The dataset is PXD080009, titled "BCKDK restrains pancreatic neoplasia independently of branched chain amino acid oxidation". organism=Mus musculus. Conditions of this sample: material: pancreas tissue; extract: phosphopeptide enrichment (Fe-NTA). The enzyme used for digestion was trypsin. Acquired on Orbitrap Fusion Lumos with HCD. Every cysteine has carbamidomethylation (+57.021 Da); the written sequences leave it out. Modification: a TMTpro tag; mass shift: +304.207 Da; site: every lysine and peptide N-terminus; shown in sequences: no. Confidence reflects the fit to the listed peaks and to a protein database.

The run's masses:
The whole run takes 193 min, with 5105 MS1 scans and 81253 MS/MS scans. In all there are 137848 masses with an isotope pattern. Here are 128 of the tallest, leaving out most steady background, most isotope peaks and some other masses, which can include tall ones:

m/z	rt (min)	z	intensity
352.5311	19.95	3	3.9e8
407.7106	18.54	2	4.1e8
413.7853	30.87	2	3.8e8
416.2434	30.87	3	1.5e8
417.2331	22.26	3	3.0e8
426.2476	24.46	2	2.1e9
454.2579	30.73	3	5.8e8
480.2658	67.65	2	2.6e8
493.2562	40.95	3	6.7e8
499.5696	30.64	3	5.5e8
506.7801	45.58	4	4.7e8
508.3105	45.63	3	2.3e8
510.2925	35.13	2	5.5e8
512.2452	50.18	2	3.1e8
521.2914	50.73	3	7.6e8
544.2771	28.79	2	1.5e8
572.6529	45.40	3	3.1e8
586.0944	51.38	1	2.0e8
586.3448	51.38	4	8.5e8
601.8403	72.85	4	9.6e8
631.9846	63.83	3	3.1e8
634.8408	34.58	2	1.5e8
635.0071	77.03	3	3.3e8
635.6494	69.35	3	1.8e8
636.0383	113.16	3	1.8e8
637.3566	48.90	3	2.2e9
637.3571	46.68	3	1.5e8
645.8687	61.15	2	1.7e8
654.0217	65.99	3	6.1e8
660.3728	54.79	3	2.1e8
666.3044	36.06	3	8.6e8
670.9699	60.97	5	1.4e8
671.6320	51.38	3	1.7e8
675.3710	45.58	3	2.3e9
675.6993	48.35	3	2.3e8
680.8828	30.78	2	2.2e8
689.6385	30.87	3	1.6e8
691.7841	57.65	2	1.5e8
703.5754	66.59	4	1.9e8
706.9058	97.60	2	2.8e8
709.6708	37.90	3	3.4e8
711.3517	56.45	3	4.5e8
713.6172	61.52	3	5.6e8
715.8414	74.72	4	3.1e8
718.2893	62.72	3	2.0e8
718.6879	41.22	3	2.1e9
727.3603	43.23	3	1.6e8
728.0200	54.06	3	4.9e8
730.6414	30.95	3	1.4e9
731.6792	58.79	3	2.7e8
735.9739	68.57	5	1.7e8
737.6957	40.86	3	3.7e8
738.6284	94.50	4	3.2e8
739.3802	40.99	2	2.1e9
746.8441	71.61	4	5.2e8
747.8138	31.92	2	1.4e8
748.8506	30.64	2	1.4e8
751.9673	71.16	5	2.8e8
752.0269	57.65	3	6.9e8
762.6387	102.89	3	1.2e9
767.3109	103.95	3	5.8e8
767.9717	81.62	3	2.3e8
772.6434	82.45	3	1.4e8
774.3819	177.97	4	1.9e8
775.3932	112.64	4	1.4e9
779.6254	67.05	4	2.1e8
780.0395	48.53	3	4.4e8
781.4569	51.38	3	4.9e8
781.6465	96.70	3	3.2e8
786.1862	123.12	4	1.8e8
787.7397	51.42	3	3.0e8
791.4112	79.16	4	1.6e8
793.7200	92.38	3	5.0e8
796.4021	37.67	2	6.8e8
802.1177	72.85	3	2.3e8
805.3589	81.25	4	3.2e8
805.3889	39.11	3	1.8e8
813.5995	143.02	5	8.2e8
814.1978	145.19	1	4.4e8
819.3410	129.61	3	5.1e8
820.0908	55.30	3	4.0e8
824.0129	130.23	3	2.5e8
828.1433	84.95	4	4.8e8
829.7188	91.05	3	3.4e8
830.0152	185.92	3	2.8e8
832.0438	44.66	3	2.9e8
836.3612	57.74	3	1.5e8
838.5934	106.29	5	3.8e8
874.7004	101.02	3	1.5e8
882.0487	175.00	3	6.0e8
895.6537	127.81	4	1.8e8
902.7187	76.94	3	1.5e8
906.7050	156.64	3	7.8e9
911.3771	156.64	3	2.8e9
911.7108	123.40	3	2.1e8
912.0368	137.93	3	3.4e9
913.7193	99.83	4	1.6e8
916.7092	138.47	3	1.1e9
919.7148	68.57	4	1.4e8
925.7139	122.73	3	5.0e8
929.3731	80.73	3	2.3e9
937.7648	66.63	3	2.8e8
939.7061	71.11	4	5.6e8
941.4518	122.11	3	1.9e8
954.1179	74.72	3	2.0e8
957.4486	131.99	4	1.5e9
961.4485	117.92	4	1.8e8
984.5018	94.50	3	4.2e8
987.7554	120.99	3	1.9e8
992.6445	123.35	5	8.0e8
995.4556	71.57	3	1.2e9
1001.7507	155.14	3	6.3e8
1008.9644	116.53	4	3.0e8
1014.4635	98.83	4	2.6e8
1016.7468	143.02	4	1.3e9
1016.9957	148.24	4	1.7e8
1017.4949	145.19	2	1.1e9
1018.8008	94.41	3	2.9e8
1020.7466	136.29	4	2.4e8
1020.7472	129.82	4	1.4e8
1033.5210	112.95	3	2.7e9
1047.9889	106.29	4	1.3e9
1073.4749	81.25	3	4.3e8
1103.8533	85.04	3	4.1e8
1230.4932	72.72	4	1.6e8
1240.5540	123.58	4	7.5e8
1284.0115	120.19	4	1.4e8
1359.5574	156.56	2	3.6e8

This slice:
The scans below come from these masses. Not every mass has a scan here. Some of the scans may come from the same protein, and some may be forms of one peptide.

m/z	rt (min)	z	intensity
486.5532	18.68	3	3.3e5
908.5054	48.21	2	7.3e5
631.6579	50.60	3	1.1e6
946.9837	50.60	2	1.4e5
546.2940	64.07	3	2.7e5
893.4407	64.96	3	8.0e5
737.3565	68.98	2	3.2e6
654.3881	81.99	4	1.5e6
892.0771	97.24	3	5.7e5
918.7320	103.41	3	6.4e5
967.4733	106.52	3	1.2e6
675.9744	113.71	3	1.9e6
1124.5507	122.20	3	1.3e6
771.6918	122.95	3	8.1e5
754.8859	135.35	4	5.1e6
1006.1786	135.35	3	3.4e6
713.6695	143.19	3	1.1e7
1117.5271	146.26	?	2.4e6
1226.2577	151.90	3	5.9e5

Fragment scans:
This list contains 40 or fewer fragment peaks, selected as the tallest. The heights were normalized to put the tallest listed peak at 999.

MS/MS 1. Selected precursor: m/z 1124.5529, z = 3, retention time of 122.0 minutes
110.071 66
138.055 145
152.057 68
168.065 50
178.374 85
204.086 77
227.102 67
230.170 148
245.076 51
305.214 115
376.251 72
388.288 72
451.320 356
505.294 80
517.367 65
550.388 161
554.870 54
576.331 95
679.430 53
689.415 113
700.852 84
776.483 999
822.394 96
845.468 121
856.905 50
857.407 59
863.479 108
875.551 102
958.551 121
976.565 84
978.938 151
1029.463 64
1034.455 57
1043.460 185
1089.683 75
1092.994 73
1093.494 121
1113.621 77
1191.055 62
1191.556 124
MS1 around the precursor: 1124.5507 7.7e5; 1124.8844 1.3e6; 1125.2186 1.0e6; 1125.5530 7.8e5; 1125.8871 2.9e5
Peptide call: AEALSSLHGDDQDS[+79.9663]EDEVLTVPEVK
Confidence: 99%
Fragment ions:
| m/z | ion |
|---|---|
| 776.483 | y4 |
| 451.320 | y1 |
| 1043.460 | b17-H3PO4²⁺ |
| 550.388 | y2 |
| 978.938 | b16-H3PO4²⁺ |
| 958.551 | b7-H2O |
| 845.468 | b6-H2O |
| 1093.494 | b18-H3PO4²⁺ M+1 |
| 305.214 | intact tag |
| 689.415 | b4 |
| 863.479 | b6 |
| 875.551 | y5 |
| 822.394 | b13²⁺ |
| 576.331 | b3 |
| 976.565 | b7 |
| 700.852 | b11²⁺ |
| 505.294 | b2 |
| 1113.621 | b8 |
| 1089.683 | y7 |
| 1092.994 | b18-H3PO4²⁺ |
| 376.251 | b1 |
| 227.102 | internal PE |
| 110.071 | imm H |
| 857.407 | b14-H3PO4²⁺ M+1 |
| 679.430 | y3 |
| 245.076 | internal ED |
| 856.905 | b14-H3PO4²⁺ |

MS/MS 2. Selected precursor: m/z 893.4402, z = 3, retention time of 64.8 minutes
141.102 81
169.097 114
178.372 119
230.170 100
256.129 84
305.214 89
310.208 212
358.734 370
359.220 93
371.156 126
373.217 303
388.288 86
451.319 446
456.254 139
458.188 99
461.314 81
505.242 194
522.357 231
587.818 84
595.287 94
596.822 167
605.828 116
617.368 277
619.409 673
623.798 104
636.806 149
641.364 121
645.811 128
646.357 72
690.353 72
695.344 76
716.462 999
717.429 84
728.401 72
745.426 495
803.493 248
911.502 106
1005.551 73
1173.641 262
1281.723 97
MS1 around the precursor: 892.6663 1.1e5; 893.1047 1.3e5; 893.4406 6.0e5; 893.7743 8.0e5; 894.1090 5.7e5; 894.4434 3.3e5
Peptide call: RSS[+79.9663]QPS[+79.9663]PTTVPASDSPPAK
Confidence: 65%
Also possible: RS[+79.9663]SQPS[+79.9663]PTTVPASDSPPAK (confidence 35%)
Same sequence; the site is what is uncertain.
Fragment ions (top candidate):
| m/z | ion |
|---|---|
| 716.462 | y4 |
| 619.409 | y3 |
| 745.426 | b4-H3PO4 |
| 451.319 | y1 |
| 358.734 | y4²⁺ |
| 373.217 | b4-H3PO4²⁺ |
| 617.368 | b3-H3PO4 |
| 1173.641 | y9 |
| 803.493 | y5 |
| 522.357 | y2 |
| 310.208 | y3²⁺ |
| 505.242 | b6-H3PO4²⁺ |
| 371.156 | internal PASD |
| 169.097 | internal PA |
| 458.188 | internal PASDS |
| 305.214 | intact tag |
| 256.129 | internal PAS |
| 461.314 | b1 |
| 141.102 | internal PA-CO |
| 1005.551 | y7 |

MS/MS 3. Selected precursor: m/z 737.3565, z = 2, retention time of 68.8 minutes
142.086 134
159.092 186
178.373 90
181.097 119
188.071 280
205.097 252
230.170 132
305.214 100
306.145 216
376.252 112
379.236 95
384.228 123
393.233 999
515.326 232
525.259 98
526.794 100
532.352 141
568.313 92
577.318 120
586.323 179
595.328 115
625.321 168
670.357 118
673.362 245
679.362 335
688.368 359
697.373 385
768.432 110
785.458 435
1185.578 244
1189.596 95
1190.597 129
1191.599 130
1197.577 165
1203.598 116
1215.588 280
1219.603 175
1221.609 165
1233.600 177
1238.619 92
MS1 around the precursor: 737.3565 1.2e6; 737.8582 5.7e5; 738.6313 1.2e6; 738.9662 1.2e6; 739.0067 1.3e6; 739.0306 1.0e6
Peptide call: ARPSS[+79.9663]PSTTW
Confidence: 90%
Also possible: ARPS[+79.9663]SPSTTW (confidence 10%)
Same sequence; the site is what is uncertain.
Fragment ions (top candidate):
| m/z | ion |
|---|---|
| 393.233 | b5-H3PO4²⁺ |
| 785.458 | b5-H3PO4 |
| 688.368 | precursor-H3PO4²⁺ |
| 205.097 | y1 |
| 515.326 | b2-NH3 |
| 306.145 | y2 |
| 159.092 | imm W |
| 586.323 | b9-H3PO4²⁺ |
| 532.352 | b2 |
| 376.252 | b1 |
| 305.214 | intact tag |
| 525.259 | b7-H2O²⁺ |

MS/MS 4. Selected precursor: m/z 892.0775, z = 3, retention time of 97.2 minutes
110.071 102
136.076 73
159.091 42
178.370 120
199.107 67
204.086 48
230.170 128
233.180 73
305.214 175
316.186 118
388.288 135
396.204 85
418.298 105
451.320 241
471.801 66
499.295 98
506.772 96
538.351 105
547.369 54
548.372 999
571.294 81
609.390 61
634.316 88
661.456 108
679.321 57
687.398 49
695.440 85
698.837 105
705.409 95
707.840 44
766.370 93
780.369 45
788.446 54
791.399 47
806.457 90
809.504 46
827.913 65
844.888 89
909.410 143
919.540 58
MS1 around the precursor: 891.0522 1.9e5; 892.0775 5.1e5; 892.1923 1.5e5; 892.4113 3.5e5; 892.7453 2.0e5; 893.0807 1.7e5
Peptide call: IASETHS[+79.9663]EGSEY[+79.9663]EELPK
Confidence: 75%
Also possible: IASETHS[+79.9663]EGS[+79.9663]EYEELPK (confidence 15%)
Same sequence; the site is what is uncertain.
Fragment ions (top candidate):
| m/z | ion |
|---|---|
| 548.372 | y2 |
| 451.320 | y1 |
| 305.214 | intact tag |
| 661.456 | y3 |
| 418.298 | b1 |
| 110.071 | imm H |
| 506.772 | b7-H3PO4²⁺ |
| 705.409 | b4 |
| 806.457 | b5 |
| 571.294 | b8-H3PO4²⁺ |
| 136.076 | imm Y |
| 919.540 | y5 |
| 788.446 | b5-H2O |
| 687.398 | b4-H2O |
| 707.840 | b11-H3PO4²⁺ |

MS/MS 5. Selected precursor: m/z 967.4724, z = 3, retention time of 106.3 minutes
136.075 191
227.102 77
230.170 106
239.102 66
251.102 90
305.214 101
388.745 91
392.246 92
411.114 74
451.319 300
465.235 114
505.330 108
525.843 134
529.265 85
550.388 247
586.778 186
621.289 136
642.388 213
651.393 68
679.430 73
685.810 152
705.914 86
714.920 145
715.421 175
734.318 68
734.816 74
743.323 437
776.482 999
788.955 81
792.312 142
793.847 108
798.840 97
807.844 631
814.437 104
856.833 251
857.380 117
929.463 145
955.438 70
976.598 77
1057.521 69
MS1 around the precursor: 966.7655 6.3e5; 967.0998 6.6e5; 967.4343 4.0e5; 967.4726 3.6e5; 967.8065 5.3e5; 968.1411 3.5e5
Against scan 1, this peptide measures about 471.24 Da lighter. Recurring here: scan 1's y1, y2, y3 and y4. Shifted by that mass, divided by the ion's charge: that scan's b6 to 392.246 (b1 here), b7 to 505.330 (b2 here), b8 to 642.388 (b3 here), b11²⁺ to 465.235 (b6²⁺ here), b13²⁺ to 586.778 (b8²⁺ here).
Peptide call: SLHGDDQDS[+79.9663]EDEVLTVPEVK
Confidence: 99%
Fragment ions:
| m/z | ion |
|---|---|
| 776.482 | y4 |
| 807.844 | b12-H3PO4²⁺ |
| 743.323 | b11-H3PO4²⁺ |
| 451.319 | y1 |
| 856.833 | b12²⁺ |
| 550.388 | y2 |
| 642.388 | b3 |
| 586.778 | b8²⁺ |
| 685.810 | b10-H3PO4²⁺ |
| 929.463 | b6 |
| 792.312 | b11²⁺ |
| 621.289 | b9-H3PO4²⁺ |
| 857.380 | b13-H3PO4²⁺ |
| 465.235 | b6²⁺ |
| 505.330 | b2 |
| 814.437 | b5 |
| 305.214 | intact tag |
| 392.246 | b1 |
| 388.745 | y4²⁺ |
| 529.265 | b7²⁺ |
| 976.598 | y6 |
| 227.102 | internal PE |
| 679.430 | y3 |
| 1057.521 | b7 |

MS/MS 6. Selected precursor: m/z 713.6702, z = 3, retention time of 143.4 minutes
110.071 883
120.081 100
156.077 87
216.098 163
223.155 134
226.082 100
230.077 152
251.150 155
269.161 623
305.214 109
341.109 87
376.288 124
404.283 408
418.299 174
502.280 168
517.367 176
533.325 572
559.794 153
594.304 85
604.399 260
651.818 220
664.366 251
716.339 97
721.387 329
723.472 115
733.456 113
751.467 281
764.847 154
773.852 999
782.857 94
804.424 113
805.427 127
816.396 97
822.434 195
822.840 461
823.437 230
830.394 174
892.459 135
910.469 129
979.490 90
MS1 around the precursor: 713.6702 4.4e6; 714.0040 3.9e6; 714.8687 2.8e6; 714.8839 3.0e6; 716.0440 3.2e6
Peptide call: LVSFHDDS[+79.9663]DEDLLHI
Confidence: 99%
Fragment ions:
| m/z | ion |
|---|---|
| 773.852 | b11-H3PO4²⁺ |
| 110.071 | imm H |
| 269.161 | y2 |
| 822.840 | b11²⁺ |
| 721.387 | y6-H2O |
| 751.467 | b4 |
| 604.399 | b3 |
| 651.818 | b9-H3PO4²⁺ |
| 517.367 | b2 |
| 830.394 | b12-H3PO4²⁺ |
| 418.299 | b1 |
| 502.280 | b6²⁺ |
| 251.150 | y2-H2O |
| 559.794 | b7²⁺ |
| 723.472 | a4 |
| 733.456 | b4-H2O |
| 305.214 | intact tag |
| 120.081 | imm F |
| 716.339 | b10-H3PO4²⁺ |
| 594.304 | b8-H3PO4²⁺ |

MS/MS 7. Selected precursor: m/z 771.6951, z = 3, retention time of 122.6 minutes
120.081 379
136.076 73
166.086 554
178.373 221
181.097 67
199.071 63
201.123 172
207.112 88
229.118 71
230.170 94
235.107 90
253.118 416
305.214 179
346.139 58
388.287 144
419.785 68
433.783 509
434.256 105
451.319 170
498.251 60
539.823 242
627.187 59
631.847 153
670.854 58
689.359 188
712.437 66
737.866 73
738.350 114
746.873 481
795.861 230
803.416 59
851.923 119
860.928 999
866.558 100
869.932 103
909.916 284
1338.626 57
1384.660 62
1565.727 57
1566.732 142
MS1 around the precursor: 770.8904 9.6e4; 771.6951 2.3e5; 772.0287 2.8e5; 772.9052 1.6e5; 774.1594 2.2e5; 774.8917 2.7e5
Peptide call: EKPDS[+79.9663]DDDLDIESF
Confidence: 99%
Fragment ions:
| m/z | ion |
|---|---|
| 860.928 | b10-H3PO4²⁺ |
| 166.086 | y1 |
| 433.783 | b2²⁺ |
| 746.873 | b8-H3PO4²⁺ |
| 253.118 | y2 |
| 120.081 | imm F |
| 909.916 | b10²⁺ |
| 539.823 | b4²⁺ |
| 795.861 | b8²⁺ |
| 689.359 | b7-H3PO4²⁺ |
| 305.214 | intact tag |
| 201.123 | internal DL-CO |
| 631.847 | b6-H3PO4²⁺ |
| 738.350 | b7²⁺ |
| 434.256 | b1 |
| 866.558 | b2 |
| 235.107 | y2-H2O |
| 229.118 | internal DL |
| 803.416 | b9-H3PO4²⁺ |

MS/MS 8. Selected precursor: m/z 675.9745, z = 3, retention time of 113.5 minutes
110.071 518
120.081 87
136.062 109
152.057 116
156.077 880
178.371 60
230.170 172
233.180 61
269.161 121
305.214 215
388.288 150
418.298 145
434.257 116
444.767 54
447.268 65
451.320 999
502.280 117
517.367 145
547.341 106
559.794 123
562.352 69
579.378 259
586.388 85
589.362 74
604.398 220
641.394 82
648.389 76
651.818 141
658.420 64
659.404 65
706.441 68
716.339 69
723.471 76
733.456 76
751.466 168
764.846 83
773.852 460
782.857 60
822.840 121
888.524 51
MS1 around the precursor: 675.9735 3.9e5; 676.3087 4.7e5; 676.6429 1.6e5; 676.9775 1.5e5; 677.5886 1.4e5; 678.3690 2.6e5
Against scan 6, the neutral mass is about 113.09 Da lighter. The peaks in common include that scan's b1, b2, b3, b4, b6²⁺, b7²⁺ and b11²⁺. Moved by the same mass: scan 6's y2 to 156.077 (y1 here).
Peptide call: LVSFHDDS[+79.9663]DEDLLH
Confidence: 99%
Fragment ions:
| m/z | ion |
|---|---|
| 156.077 | y1 |
| 110.071 | imm H |
| 773.852 | b11-H3PO4²⁺ |
| 604.398 | b3 |
| 305.214 | intact tag |
| 751.466 | b4 |
| 517.367 | b2 |
| 418.298 | b1 |
| 651.818 | b9-H3PO4²⁺ |
| 559.794 | b7²⁺ |
| 269.161 | y2 |
| 822.840 | b11²⁺ |
| 502.280 | b6²⁺ |
| 120.081 | imm F |
| 586.388 | b3-H2O |
| 723.471 | a4 |
| 733.456 | b4-H2O |
| 716.339 | b10-H3PO4²⁺ |
| 444.767 | b5²⁺ |
| 888.524 | b5 |

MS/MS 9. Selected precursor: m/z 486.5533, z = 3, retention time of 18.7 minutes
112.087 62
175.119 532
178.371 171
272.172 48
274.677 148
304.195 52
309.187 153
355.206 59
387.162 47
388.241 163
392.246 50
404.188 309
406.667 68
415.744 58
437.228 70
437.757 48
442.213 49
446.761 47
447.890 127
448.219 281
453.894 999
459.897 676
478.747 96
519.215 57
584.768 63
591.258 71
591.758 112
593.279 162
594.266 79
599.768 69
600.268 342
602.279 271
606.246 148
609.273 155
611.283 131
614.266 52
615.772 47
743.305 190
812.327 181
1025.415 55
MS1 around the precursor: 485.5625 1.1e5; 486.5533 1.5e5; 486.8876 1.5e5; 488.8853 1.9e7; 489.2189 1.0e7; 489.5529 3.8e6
Peptide call: SRS[+79.9663]HSDNDR
Confidence: 98%
Fragment ions:
| m/z | ion |
|---|---|
| 453.894 | precursor-H3PO4³⁺ |
| 175.119 | y1 |
| 404.188 | y3 |
| 743.305 | y6 |
| 812.327 | y7-H3PO4 |
| 593.279 | b8-H3PO4²⁺ |
| 309.187 | b3-H3PO4²⁺ |
| 606.246 | y5 |
| 274.677 | b2²⁺ |
| 478.747 | b6-H3PO4²⁺ |
| 406.667 | y7-H3PO4²⁺ |
| 112.087 | imm R-NH3 |
| 519.215 | y4 |
| 392.246 | b1 |
| 387.162 | y3-NH3 |

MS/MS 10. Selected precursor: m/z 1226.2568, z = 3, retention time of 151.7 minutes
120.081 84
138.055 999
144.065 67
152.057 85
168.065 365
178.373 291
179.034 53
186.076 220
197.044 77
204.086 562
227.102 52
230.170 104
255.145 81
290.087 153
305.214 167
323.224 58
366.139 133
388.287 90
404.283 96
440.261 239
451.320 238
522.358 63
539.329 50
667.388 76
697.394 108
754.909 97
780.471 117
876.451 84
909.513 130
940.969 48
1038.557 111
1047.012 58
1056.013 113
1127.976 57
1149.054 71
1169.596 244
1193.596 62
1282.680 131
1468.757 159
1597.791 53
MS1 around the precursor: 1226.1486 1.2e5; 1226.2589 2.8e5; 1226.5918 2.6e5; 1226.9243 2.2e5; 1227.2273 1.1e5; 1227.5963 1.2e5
Peptide call: VS[+79.9663]KEEETDENETEWLMEEIQVPAPR
Confidence: 70%
Also possible: VSKEEET[+79.9663]DENETEWLMEEIQVPAPR (confidence 30%)
Same sequence; the site is what is uncertain.
Fragment ions (top candidate):
| m/z | ion |
|---|---|
| 1169.596 | y10 |
| 440.261 | y4 |
| 305.214 | intact tag |
| 1468.757 | y12 |
| 1282.680 | y11 |
| 909.513 | y8 |
| 780.471 | y7 |
| 1056.013 | b13-H3PO4²⁺ |
| 1038.557 | y9 |
| 697.394 | b7-H3PO4²⁺ |
| 754.909 | b8-H3PO4²⁺ |
| 404.283 | b1 |
| 876.451 | b10-H3PO4²⁺ |
| 255.145 | y2-NH3 |
| 667.388 | y6 |
| 1149.054 | b14-H3PO4²⁺ |
| 1193.596 | precursor-H3PO4³⁺ |
| 1597.791 | y13 |
| 539.329 | y5 |
| 940.969 | b11-H3PO4²⁺ |

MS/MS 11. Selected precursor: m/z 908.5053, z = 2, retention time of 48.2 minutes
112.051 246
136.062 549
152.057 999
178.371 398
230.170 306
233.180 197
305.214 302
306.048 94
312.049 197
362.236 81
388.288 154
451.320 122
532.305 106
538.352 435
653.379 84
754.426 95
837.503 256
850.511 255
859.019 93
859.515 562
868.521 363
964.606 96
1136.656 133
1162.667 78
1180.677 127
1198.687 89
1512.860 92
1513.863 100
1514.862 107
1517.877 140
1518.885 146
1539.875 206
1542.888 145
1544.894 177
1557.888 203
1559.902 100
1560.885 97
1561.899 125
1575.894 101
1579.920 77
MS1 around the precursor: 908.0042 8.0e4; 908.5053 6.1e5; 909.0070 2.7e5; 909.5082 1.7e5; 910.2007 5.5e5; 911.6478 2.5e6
Peptide call: GTS[+79.9663]KTDSK
Confidence: 65%
Also possible: GT[+79.9663]SKTDSK (confidence 35%)
Same sequence; the site is what is uncertain.
Fragment ions (top candidate):
| m/z | ion |
|---|---|
| 859.515 | precursor-H3PO4²⁺ |
| 538.352 | y2 |
| 305.214 | intact tag |
| 1180.677 | b6-H3PO4 |
| 451.320 | y1 |
| 532.305 | b3-H3PO4 |
| 964.606 | b4-H3PO4 |
| 754.426 | y4 |
| 653.379 | y3 |
| 362.236 | b1 |

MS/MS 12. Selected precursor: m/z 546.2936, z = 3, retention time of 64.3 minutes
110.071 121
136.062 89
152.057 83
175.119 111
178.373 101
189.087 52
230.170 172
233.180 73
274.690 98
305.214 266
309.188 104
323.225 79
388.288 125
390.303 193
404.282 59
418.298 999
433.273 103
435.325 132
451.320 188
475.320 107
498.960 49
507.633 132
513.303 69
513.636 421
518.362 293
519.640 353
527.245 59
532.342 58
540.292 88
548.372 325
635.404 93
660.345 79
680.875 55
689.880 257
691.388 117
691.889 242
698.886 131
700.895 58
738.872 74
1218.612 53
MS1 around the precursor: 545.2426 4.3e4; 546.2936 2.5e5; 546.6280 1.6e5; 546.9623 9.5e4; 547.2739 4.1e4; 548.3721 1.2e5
Peptide call: S[+79.9663]RSWTSPK
Confidence: 55%
Also possible: SRS[+79.9663]WTSPK (confidence 40%)
Same sequence; the site is what is uncertain.
Fragment ions (top candidate):
| m/z | ion |
|---|---|
| 513.636 | precursor-H3PO4³⁺ |
| 548.372 | y2 |
| 305.214 | intact tag |
| 451.320 | y1 |
| 309.188 | b3-H3PO4²⁺ |
| 274.690 | y2²⁺ |
| 635.404 | y3 |
| 540.292 | precursor-H2O³⁺ |

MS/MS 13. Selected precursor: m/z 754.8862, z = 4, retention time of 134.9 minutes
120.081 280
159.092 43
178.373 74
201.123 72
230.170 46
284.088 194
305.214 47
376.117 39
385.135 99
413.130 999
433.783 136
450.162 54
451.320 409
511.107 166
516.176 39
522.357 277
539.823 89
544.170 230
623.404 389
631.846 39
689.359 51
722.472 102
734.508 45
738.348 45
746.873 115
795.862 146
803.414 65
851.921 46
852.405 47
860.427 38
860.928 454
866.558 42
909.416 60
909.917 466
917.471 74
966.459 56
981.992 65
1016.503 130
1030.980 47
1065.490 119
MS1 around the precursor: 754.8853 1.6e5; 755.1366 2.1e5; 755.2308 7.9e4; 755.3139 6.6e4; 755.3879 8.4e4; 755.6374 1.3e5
Against scan 7, the neutral mass is about 703.45 Da heavier. Recurring here: scan 7's b2, b2²⁺, b4²⁺, b7²⁺, b8²⁺ and b10²⁺.
Peptide call: EKPDS[+79.9663]DDDLDIESFVTAK
Confidence: 99%
Fragment ions:
| m/z | ion |
|---|---|
| 909.917 | b10²⁺ |
| 860.928 | b10-H3PO4²⁺ |
| 451.320 | y1 |
| 623.404 | y3 |
| 120.081 | imm F |
| 522.357 | y2 |
| 795.862 | b8²⁺ |
| 433.783 | b2²⁺ |
| 1065.490 | b13-H2O²⁺ |
| 746.873 | b8-H3PO4²⁺ |
| 722.472 | y4 |
| 539.823 | b4²⁺ |
| 917.471 | b11-H3PO4²⁺ |
| 201.123 | internal VT |
| 803.414 | b9-H3PO4²⁺ |
| 981.992 | b12-H3PO4²⁺ |
| 966.459 | b11²⁺ |
| 689.359 | b7-H3PO4²⁺ |
| 305.214 | intact tag |
| 852.405 | b9²⁺ |
| 1030.980 | b12²⁺ |
| 738.348 | b7²⁺ |
| 866.558 | b2 |
| 631.846 | b6-H3PO4²⁺ |

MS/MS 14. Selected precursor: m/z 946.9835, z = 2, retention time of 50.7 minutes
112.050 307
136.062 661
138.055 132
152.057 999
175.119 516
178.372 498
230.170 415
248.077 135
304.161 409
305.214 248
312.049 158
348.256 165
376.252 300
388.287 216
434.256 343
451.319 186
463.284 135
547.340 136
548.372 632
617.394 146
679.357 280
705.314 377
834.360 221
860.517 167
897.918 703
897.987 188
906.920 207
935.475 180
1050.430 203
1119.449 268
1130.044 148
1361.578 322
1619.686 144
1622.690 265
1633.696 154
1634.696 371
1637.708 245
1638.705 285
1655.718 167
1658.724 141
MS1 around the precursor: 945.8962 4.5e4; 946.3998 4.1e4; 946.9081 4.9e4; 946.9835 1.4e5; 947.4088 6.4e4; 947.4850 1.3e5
Peptide call: ASSEGAQGSVS[+79.9663]PK
Confidence: 95%
Fragment ions:
| m/z | ion |
|---|---|
| 548.372 | y2 |
| 376.252 | b1 |
| 679.357 | b4 |
| 305.214 | intact tag |
| 897.987 | precursor-H3PO4²⁺ |
| 451.319 | y1 |
| 935.475 | b7 |
| 860.517 | y6-H3PO4 |
| 348.256 | a1 |
| 617.394 | y3-H3PO4 |
| 463.284 | b2 |

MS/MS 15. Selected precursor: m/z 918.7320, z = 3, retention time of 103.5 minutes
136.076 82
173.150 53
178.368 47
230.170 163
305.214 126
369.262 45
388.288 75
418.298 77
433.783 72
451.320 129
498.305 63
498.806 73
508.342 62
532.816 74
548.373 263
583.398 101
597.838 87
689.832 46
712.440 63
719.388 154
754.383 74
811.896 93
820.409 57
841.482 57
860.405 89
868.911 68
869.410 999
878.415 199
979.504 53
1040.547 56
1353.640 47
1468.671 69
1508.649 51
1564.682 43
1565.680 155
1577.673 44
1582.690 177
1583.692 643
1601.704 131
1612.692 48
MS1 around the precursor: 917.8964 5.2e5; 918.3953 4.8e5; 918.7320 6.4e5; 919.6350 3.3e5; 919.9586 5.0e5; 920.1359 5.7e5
Peptide call: IAS[+79.9663]ETHS[+79.9663]EGS[+79.9663]EYEELPK
Confidence: 10%
Also possible: IASET[+79.9663]HS[+79.9663]EGS[+79.9663]EYEELPK (confidence 10%); IAS[+79.9663]ET[+79.9663]HS[+79.9663]EGSEYEELPK (confidence 10%); IAS[+79.9663]ET[+79.9663]HSEGS[+79.9663]EYEELPK (confidence 5%)
Same sequence; the site is what is uncertain.
Fragment ions (top candidate):
| m/z | ion |
|---|---|
| 548.373 | y2 |
| 451.320 | y1 |
| 305.214 | intact tag |
| 136.076 | imm Y |
| 418.298 | b1 |
| 689.832 | y8²⁺ |

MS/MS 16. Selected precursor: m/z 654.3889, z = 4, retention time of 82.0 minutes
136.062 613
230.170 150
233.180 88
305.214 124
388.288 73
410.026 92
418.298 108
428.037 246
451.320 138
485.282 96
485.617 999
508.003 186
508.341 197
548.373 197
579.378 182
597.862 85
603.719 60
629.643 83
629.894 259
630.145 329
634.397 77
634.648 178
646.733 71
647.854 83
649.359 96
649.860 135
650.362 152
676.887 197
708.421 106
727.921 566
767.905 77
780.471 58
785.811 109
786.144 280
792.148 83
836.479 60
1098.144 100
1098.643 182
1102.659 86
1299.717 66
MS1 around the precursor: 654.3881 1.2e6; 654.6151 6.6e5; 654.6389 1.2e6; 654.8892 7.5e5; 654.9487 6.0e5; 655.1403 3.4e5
Peptide call: LKSKES[+79.9663]LQEAGK
Confidence: 50%
Also possible: LKS[+79.9663]KESLQEAGK (confidence 40%)
Same sequence; the site is what is uncertain.
Fragment ions (top candidate):
| m/z | ion |
|---|---|
| 630.145 | precursor-H3PO4⁴⁺ M+1 |
| 629.894 | precursor-H3PO4⁴⁺ |
| 508.341 | y2 |
| 579.378 | y3 |
| 451.320 | y1 |
| 305.214 | intact tag |
| 418.298 | b1 |
| 708.421 | y4 |
| 836.479 | y5 |

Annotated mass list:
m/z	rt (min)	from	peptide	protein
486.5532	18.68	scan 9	SRS[+79.9663]HSDNDR	Srsf10
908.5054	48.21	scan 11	GTS[+79.9663]KTDSK (site uncertain)	Srsf10
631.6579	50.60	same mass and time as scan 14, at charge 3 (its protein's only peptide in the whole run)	ASSEGAQGSVS[+79.9663]PK	Ldb3 (rests on one peptide)
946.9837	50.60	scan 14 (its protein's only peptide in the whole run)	ASSEGAQGSVS[+79.9663]PK	Ldb3 (rests on one peptide)
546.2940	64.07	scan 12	S[+79.9663]RSWTSPK (site uncertain)	Srsf10
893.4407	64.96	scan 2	RSS[+79.9663]QPS[+79.9663]PTTVPASDSPPAK (site uncertain)	Map7d1
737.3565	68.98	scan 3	ARPSS[+79.9663]PSTTW (site uncertain)	Map7d1
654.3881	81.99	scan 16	LKSKES[+79.9663]LQEAGK (site uncertain)	Slc16a1
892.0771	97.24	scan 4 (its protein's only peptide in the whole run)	IASETHS[+79.9663]EGSEY[+79.9663]EELPK (site uncertain)	Prrc2b (rests on one peptide)
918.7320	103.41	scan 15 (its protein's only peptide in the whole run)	IAS[+79.9663]ETHS[+79.9663]EGS[+79.9663]EYEELPK (only a guess)	Prrc2b, if the peptide is right (rests on one peptide)
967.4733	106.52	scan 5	SLHGDDQDS[+79.9663]EDEVLTVPEVK	Igf2r
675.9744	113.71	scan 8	LVSFHDDS[+79.9663]DEDLLH	Igf2r
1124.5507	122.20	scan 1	AEALSSLHGDDQDS[+79.9663]EDEVLTVPEVK	Igf2r
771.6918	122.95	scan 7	EKPDS[+79.9663]DDDLDIESF	Luzp1
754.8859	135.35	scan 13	EKPDS[+79.9663]DDDLDIESFVTAK	Luzp1
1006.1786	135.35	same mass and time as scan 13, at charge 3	EKPDS[+79.9663]DDDLDIESFVTAK	Luzp1
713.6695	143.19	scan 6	LVSFHDDS[+79.9663]DEDLLHI	Igf2r
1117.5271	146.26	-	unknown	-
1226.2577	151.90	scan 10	VS[+79.9663]KEEETDENETEWLMEEIQVPAPR (site uncertain)	Igf2r

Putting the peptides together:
- Scans 1, 5, 6, 8 and 10: 5 peptides of Cation-independent mannose-6-phosphate receptor (Igf2r, Q07113). These scans cover residues 2346-2370, 2388-2412 and 2469-2483 of its 2483 residues.
- Scans 2 and 3: 2 peptides of MAP7 domain-containing protein 1 (Map7d1, A2AJI0). These scans cover residues 113-131 and 465-474 of its 846 residues.
- Scans 7 and 13: 2 peptides of Leucine zipper protein 1 (Luzp1, Q8R4U7). These scans cover residues 656-673 of its 1068 residues.
- Scans 9, 11 and 12: 3 peptides of Serine/arginine-rich splicing factor 10 (Srsf10, Q9R0U0). These scans cover residues 156-164, 207-214 and 251-258 of its 262 residues.